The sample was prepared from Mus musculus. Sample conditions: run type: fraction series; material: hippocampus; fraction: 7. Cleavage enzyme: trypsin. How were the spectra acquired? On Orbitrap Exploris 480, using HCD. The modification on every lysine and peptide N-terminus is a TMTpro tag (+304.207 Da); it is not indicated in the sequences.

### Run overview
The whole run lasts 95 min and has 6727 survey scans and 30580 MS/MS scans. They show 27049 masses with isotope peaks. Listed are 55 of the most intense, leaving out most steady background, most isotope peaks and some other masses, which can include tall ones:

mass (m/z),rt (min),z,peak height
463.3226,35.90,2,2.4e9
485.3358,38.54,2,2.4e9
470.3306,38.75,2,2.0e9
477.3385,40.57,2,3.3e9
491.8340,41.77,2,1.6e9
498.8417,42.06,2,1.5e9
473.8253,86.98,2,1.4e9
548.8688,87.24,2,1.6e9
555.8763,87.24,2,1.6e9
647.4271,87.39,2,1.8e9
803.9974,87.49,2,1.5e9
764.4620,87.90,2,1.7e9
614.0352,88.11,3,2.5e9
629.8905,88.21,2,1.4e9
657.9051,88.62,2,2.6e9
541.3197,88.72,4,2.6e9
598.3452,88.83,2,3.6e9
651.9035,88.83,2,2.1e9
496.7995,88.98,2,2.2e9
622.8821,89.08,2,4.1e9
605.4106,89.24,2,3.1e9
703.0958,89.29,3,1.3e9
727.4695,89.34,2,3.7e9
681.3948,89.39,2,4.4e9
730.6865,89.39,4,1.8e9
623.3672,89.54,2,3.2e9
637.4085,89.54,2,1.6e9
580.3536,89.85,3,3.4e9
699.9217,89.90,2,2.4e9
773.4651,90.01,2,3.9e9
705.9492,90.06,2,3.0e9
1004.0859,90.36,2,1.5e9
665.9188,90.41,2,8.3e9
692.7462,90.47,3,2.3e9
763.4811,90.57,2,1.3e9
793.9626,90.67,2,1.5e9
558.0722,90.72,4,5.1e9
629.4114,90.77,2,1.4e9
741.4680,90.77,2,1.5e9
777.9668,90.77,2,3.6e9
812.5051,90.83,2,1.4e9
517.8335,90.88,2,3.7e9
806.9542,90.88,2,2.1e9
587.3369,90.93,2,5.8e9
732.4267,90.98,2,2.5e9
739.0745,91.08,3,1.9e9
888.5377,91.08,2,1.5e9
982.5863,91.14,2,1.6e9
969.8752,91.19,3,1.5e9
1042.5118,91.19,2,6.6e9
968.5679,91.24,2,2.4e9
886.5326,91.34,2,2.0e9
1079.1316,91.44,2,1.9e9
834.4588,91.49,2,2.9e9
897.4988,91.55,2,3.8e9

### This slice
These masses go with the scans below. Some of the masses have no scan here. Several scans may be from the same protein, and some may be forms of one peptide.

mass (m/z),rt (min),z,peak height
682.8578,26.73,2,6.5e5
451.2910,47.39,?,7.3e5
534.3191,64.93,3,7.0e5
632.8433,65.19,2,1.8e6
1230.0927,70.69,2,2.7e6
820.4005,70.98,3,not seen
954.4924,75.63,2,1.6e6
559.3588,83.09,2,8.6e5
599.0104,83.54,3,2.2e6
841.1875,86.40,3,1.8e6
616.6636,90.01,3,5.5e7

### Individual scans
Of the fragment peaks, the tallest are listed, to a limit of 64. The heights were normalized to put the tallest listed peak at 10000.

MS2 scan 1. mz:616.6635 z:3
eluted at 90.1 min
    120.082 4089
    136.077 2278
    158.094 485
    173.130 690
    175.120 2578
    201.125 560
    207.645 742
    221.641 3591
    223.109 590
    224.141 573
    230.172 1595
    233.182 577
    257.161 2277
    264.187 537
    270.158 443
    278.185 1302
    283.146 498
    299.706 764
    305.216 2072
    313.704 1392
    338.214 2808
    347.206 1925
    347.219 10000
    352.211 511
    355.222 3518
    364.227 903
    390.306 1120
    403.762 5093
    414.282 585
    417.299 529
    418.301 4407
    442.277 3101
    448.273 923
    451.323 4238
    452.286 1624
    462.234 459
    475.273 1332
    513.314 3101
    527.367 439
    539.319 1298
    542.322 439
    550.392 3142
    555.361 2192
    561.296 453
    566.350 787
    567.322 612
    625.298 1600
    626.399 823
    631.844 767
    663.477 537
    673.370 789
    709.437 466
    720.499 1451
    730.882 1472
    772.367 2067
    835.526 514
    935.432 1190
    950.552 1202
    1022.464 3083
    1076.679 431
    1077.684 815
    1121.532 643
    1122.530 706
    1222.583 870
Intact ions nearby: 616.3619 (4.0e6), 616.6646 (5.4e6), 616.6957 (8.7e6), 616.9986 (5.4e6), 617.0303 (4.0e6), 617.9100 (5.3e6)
Marked peaks: y_1 (175.120), y_3 (347.206), y_4 (462.234), y_5 (625.298), y_6 (772.367), y_7 (935.432), y_8 (1022.464), y_9 (1121.532), y_10 (1222.583), b_1 (442.277), b_1^2 (221.641), b_2 (513.314), b_2^2 (257.161), b_3 (626.399), b_3^2 (313.704), b_4^2 (364.227), y_1-NH3 (158.094), y_4-NH3^2 (223.109), b_4-H2O (709.437), b_4-H2O^2 (355.222), b_6-H2O^2 (448.273), a_1 (414.282), TV-CO internal (173.130), TV internal (201.125), imm. F (120.082), imm. Y (136.077), intact tag (305.216), y_9+i (1122.530)
Proposed peptide: HALTVSYFYDATR
Chance of being right: 0.99
Protein: Homer protein homolog 3 (Homer3, Q99JP6)

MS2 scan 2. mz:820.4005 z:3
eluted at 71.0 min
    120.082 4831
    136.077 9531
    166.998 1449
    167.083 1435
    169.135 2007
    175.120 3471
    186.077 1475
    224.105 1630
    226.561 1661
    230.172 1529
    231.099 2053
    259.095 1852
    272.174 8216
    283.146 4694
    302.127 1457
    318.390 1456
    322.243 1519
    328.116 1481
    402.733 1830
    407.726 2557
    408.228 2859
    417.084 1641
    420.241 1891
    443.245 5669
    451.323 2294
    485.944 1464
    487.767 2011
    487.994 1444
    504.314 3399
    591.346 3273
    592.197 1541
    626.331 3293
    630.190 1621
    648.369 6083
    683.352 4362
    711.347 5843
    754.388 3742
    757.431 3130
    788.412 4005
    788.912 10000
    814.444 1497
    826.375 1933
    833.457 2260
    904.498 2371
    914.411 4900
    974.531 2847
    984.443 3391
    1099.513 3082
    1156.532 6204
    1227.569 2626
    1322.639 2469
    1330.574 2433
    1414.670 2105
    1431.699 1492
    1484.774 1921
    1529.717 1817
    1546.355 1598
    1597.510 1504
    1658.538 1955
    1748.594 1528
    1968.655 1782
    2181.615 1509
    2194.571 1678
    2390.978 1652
Marked peaks: y_1 (175.120), y_2 (272.174), y_6 (626.331), y_7 (683.352), y_8 (754.388), y_11 (1099.513), y_12 (1156.532), y_13 (1227.569), b_3 (504.314), b_4 (591.346), b_5 (648.369), b_9 (974.531), b_7-H2O (814.444)
Proposed peptide: GAASGPSAAEEAGSEEAGPAGEPR
Chance of being right: 0.99
Protein: Potassium/sodium hyperpolarization-activated cyclic nucleotide-gated channel 2 (Hcn2, O88703)

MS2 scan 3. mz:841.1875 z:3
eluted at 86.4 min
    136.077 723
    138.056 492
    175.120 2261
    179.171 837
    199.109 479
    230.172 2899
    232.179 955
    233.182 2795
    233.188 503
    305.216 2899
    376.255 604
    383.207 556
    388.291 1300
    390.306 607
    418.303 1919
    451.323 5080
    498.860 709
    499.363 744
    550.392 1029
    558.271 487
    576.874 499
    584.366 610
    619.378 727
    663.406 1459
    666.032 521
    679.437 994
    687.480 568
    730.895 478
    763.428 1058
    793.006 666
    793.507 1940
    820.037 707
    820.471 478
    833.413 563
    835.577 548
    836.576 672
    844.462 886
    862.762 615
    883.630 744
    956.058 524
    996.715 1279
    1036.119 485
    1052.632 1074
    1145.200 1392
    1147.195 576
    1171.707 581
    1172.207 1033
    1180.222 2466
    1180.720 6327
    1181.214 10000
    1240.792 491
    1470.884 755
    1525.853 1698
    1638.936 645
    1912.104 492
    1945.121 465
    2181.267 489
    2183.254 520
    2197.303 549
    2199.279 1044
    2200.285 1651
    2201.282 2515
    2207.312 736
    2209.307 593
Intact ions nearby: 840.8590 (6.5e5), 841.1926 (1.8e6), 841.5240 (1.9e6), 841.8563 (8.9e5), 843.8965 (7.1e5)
Marked peaks: y_1 (451.323), y_2 (883.630), y_3 (996.715), y_3^2 (498.860), y_5 (1240.792), y_7 (1470.884), y_10^2 (1052.632), b_1 (418.303), b_3 (619.378), b_5^2 (576.874), b_8 (1525.853), b_8^2 (763.428), b_9 (1638.936), b_10^2 (1036.119), a_1 (390.306), KTE internal (663.406), intact tag (305.216), y_3^2+i (499.363)
Proposed peptide: LSNKTEEDIKK
Chance of being right: 0.99
Protein: Growth arrest-specific protein 7 (Gas7, Q60780)

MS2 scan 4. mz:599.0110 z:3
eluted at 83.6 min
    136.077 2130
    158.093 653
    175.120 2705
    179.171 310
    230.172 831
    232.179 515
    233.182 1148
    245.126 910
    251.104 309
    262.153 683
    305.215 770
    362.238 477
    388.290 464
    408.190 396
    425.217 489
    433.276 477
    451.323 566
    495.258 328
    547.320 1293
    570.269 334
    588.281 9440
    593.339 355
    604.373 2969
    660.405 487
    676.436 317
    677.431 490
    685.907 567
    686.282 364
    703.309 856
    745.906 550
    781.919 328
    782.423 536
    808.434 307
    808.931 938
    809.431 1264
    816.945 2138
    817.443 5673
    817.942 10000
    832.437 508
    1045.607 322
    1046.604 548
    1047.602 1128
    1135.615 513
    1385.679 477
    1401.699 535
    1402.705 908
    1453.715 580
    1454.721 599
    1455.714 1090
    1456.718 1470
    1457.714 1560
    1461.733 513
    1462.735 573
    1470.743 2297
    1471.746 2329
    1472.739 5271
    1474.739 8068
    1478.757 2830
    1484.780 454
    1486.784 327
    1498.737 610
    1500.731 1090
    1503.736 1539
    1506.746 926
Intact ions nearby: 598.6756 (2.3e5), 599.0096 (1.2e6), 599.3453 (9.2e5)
Marked peaks: y_1 (175.120), y_2 (262.153), y_3 (425.217), y_4 (588.281), y_5 (703.309), y_6 (1135.615), b_1 (362.238), b_2 (433.276), b_3 (547.320), b_4 (660.405), b_6^2 (604.373), b_7^2 (685.907), y_1-NH3 (158.093), y_2-NH3 (245.126), y_3-NH3 (408.190), y_4-H2O (570.269), y_5-NH3 (686.282), parent-NH3^3 (593.339), imm. Y (136.077), intact tag (305.215)
Proposed peptide: GANLKDYYSR
Chance of being right: 0.99
Protein: ATP-dependent RNA helicase A (Dhx9, O70133)

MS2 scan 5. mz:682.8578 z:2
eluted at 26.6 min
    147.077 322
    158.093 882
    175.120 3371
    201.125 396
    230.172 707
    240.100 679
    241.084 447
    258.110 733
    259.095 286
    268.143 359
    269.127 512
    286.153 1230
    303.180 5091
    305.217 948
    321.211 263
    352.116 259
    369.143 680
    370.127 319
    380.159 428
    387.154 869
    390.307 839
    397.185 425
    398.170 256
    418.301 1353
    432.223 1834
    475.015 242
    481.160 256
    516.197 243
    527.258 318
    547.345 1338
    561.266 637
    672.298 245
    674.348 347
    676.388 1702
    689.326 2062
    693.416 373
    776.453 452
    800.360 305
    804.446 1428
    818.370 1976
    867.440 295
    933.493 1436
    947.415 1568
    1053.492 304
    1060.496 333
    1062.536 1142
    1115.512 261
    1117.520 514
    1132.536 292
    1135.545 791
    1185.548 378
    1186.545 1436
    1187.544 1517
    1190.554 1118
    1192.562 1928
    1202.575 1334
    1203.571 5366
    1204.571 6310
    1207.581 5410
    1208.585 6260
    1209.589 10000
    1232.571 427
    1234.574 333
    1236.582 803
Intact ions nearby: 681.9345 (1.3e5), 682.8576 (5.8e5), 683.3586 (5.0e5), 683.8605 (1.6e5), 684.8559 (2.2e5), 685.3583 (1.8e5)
Marked peaks: y_1 (175.120), y_2 (303.180), y_3 (432.223), y_4 (561.266), y_5 (689.326), y_6 (818.370), y_7 (947.415), b_1 (418.301), b_2 (547.345), b_3 (676.388), b_4 (804.446), b_5 (933.493), b_6 (1062.536), y_1-NH3 (158.093), y_2-NH3 (286.153), y_5-NH3 (672.298), y_6-H2O (800.360), a_1 (390.307), a_4 (776.453), parent-NH3^2 (674.348), EEQ-H2O internal (369.143), EEQ internal (387.154), EEQE internal (516.197), intact tag (305.217)
Proposed peptide: IEEQEEQR
Chance of being right: 0.99
Protein: Eukaryotic translation initiation factor 4 gamma 3 (Eif4g3, Q80XI3)

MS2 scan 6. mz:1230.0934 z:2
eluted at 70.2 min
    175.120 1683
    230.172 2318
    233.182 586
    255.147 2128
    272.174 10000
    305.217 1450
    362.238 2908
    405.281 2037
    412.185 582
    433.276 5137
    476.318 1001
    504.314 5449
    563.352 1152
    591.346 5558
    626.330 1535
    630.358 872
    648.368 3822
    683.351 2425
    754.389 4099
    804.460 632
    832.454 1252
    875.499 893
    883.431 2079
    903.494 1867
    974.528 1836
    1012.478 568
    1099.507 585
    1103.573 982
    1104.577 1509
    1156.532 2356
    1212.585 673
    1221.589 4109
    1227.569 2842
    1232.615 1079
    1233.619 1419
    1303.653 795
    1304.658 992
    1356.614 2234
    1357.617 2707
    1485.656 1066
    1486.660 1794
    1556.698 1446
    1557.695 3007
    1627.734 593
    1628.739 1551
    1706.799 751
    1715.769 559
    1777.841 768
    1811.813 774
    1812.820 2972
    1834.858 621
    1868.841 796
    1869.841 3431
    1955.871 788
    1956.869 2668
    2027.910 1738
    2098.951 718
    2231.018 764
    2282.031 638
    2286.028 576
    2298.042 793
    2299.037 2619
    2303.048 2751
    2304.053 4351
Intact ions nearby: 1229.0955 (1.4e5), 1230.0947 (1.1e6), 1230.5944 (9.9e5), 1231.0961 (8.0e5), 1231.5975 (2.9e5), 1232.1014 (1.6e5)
The same neutral mass as scan 2, in a different charge state. The peaks in common include scan 2's y_1, y_2, y_6, y_7, y_8, y_11, y_12 and y_13.
Marked peaks: y_1 (175.120), y_2 (272.174), y_6 (626.330), y_7 (683.351), y_8 (754.389), y_9 (883.431), y_10 (1012.478), y_11 (1099.507), y_12 (1156.532), y_13 (1227.569), y_14 (1356.614), y_15 (1485.656), y_16 (1556.698), y_17 (1627.734), y_19 (1811.813), y_20 (1868.841), y_21 (1955.871), b_1 (362.238), b_2 (433.276), b_3 (504.314), b_4 (591.346), b_5 (648.368), b_7 (832.454), b_8 (903.494), b_9 (974.528), b_10 (1103.573), b_11 (1232.615), b_12 (1303.653), y_2-NH3 (255.147), b_5-H2O (630.358), a_2 (405.281), a_3 (476.318), a_4 (563.352), a_7 (804.460), a_8 (875.499), parent-NH3^2 (1221.589), intact tag (305.217), b_11+i (1233.619), b_12+i (1304.658), y_14+i (1357.617), y_15+i (1486.660)
Proposed peptide: GAASGPSAAEEAGSEEAGPAGEPR
Chance of being right: 0.99
Protein: Potassium/sodium hyperpolarization-activated cyclic nucleotide-gated channel 2 (Hcn2, O88703)

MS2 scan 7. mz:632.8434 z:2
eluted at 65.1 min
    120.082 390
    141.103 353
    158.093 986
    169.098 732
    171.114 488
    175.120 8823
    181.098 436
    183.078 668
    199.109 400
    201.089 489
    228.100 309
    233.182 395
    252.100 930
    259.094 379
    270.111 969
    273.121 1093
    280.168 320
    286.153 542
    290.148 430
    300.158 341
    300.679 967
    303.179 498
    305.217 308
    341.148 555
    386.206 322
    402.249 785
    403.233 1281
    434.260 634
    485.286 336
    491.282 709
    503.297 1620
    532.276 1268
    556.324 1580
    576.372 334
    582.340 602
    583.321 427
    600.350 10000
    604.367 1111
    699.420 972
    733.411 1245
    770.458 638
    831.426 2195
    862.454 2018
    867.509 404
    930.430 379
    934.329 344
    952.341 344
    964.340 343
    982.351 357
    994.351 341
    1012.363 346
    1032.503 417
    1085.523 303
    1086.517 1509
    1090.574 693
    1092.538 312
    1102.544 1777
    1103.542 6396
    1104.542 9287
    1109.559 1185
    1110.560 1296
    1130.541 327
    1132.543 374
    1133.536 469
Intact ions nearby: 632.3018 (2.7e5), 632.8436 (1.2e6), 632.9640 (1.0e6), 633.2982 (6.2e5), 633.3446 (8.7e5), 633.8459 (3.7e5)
Marked peaks: y_1 (175.120), y_2 (290.148), y_3 (403.233), y_4 (532.276), y_7 (831.426), b_1 (434.260), b_2 (491.282), b_3 (604.367), b_4 (733.411), b_5 (862.454), b_7 (1090.574), y_1-NH3 (158.093), y_2-NH3 (273.121), y_3-NH3 (386.206), a_3 (576.372), GIE internal (300.158), intact tag (305.217)
Proposed peptide: EGIEEIDR
Chance of being right: 0.99
Protein: Pre-mRNA-splicing factor 38B (Prpf38b, Q80SY5)

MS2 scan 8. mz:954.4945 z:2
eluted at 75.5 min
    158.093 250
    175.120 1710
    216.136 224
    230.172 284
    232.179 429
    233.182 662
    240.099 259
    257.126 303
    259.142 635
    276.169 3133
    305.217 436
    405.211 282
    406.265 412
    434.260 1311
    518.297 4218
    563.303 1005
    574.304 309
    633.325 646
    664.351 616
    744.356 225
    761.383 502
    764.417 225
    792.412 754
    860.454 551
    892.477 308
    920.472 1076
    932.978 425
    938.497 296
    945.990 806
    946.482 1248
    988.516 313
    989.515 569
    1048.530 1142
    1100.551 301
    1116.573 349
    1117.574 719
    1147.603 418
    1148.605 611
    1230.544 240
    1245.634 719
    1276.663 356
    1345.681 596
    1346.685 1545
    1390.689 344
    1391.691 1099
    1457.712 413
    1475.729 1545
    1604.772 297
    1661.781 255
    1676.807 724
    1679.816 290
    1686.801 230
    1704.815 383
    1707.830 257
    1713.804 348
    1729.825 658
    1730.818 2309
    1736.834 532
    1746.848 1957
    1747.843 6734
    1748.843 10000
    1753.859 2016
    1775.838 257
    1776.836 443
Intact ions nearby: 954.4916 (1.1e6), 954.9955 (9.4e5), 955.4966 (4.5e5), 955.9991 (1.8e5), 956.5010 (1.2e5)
Marked peaks: y_1 (175.120), y_2 (276.169), y_3 (405.211), y_4 (518.297), y_5 (633.325), y_6 (761.383), y_7 (860.454), y_8 (988.516), y_9 (1116.573), y_11 (1345.681), b_1 (434.260), b_2 (563.303), b_3 (664.351), b_4 (792.412), b_5 (920.472), b_6 (1048.530), b_7 (1147.603), b_9 (1390.689), y_1-NH3 (158.093), y_2-NH3 (259.142), y_6-NH3 (744.356), a_1 (406.265), a_4 (764.417), a_5 (892.477), intact tag (305.217)
Proposed peptide: EETQQQVQDLETR
Chance of being right: 0.99
Protein: Homer protein homolog 3 (Homer3, Q99JP6)

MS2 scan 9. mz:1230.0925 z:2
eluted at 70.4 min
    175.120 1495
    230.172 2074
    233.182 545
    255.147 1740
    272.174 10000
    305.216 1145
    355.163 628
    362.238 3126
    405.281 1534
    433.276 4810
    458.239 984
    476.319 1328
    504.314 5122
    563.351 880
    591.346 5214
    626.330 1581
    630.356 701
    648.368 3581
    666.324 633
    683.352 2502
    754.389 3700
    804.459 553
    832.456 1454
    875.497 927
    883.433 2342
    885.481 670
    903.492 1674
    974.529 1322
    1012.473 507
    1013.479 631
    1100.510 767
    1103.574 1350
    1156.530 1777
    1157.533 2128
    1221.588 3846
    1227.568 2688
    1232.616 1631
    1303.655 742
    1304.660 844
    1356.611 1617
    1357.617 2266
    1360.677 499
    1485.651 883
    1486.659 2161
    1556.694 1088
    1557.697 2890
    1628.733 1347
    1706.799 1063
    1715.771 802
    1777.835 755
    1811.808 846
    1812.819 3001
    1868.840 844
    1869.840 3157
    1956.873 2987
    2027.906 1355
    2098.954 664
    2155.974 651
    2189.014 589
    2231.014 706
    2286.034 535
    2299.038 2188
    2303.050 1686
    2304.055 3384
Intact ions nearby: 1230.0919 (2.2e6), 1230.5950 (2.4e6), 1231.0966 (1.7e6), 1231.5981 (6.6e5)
Same precursor as scan 6 and at about the same time. Recurring here: scan 6's y_10, y_12, y_13, y_14, y_15, y_16, y_19 and y_20.
Marked peaks: y_1 (175.120), y_2 (272.174), y_4 (458.239), y_6 (626.330), y_7 (683.352), y_8 (754.389), y_9 (883.433), y_10 (1012.473), y_12 (1156.530), y_13 (1227.568), y_14 (1356.611), y_15 (1485.651), y_16 (1556.694), y_19 (1811.808), y_20 (1868.840), b_1 (362.238), b_2 (433.276), b_3 (504.314), b_4 (591.346), b_5 (648.368), b_7 (832.456), b_8 (903.492), b_9 (974.529), b_10 (1103.574), b_11 (1232.616), b_12 (1303.655), b_13 (1360.677), y_2-NH3 (255.147), y_7-NH3 (666.324), b_5-H2O (630.356), b_8-H2O (885.481), a_2 (405.281), a_3 (476.319), a_4 (563.351), a_7 (804.459), a_8 (875.497), parent-NH3^2 (1221.588), EAGP internal (355.163), intact tag (305.216), y_10+i (1013.479), y_12+i (1157.533), b_12+i (1304.660), y_14+i (1357.617)
Proposed peptide: GAASGPSAAEEAGSEEAGPAGEPR
Chance of being right: 0.99
Protein: Potassium/sodium hyperpolarization-activated cyclic nucleotide-gated channel 2 (Hcn2, O88703)

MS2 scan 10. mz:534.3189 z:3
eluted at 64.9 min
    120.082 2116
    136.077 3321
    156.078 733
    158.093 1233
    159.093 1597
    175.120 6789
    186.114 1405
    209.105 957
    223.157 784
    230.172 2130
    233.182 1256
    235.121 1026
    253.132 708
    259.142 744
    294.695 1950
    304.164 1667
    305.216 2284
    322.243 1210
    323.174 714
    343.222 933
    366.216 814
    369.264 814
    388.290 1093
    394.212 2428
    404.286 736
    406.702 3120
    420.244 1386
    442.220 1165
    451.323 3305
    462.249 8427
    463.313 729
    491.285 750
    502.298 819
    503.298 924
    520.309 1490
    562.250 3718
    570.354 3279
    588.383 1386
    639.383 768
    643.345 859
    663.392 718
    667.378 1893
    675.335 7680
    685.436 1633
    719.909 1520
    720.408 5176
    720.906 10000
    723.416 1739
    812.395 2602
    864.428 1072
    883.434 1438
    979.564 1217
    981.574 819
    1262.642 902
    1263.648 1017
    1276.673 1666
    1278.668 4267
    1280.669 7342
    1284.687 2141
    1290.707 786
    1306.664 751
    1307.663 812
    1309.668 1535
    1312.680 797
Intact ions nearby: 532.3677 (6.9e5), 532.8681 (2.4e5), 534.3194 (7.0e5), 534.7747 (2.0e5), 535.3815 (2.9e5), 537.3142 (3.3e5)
Marked peaks: y_1 (175.120), y_3 (462.249), y_7 (864.428), b_1^2 (369.264), b_5^2 (570.354), b_6^2 (663.392), y_1-NH3 (158.093), y_2-NH3 (259.142), imm. W (159.093), intact tag (305.216)
Proposed peptide: KVTSDWTR
Chance of being right: 0.90
Protein: Rootletin (Crocc, Q8CJ40)

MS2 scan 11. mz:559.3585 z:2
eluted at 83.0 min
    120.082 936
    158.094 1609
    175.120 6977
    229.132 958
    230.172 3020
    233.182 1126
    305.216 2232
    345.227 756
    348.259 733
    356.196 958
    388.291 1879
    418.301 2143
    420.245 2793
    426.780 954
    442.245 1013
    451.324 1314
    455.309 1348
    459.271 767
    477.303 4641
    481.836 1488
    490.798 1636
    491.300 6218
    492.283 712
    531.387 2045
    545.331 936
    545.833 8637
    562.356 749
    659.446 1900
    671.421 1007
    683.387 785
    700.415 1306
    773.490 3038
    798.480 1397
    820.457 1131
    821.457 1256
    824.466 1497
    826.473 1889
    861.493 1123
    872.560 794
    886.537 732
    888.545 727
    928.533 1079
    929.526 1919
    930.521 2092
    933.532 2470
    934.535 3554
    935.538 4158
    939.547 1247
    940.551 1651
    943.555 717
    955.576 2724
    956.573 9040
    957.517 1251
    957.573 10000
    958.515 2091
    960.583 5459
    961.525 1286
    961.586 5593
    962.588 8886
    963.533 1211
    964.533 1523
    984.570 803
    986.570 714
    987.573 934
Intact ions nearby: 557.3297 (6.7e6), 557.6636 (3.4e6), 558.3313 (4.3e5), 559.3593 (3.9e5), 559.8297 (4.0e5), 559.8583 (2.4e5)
Marked peaks: y_1 (175.120), y_3 (345.227), y_4 (459.271), y_6 (700.415), b_1 (418.301), b_2 (531.387), b_3 (659.446), b_4 (773.490), b_5 (872.560), y_1-NH3 (158.094), y_2-NH3 (229.132), y_4-NH3 (442.245), y_6-NH3 (683.387), intact tag (305.216)
Proposed peptide: LLQNVAR
Chance of being right: 0.98
Protein: Integrator complex subunit 3 (Ints3, Q7TPD0) (or a close relative)

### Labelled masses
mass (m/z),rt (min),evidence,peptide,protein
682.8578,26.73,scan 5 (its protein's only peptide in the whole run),IEEQEEQR,Eif4g3 (rests on one peptide)
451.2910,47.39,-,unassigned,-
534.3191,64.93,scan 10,KVTSDWTR,Crocc
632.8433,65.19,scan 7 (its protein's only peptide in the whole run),EGIEEIDR,Prpf38b (rests on one peptide)
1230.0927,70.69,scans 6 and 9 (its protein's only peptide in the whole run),GAASGPSAAEEAGSEEAGPAGEPR,Hcn2 (rests on one peptide)
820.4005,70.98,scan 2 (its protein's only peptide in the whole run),GAASGPSAAEEAGSEEAGPAGEPR,Hcn2 (rests on one peptide)
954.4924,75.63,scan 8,EETQQQVQDLETR,Homer3
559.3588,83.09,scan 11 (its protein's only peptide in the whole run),LLQNVAR,Ints3 (or a close relative) (rests on one peptide)
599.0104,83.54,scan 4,GANLKDYYSR,Dhx9
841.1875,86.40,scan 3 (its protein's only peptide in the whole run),LSNKTEEDIKK,Gas7 (rests on one peptide)
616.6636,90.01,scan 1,HALTVSYFYDATR,Homer3

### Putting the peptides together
- Scans 1 and 8: 2 peptides of Homer protein homolog 3 (Homer3, Q99JP6). These scans cover residues 33-45 and 286-298 of its 356 residues.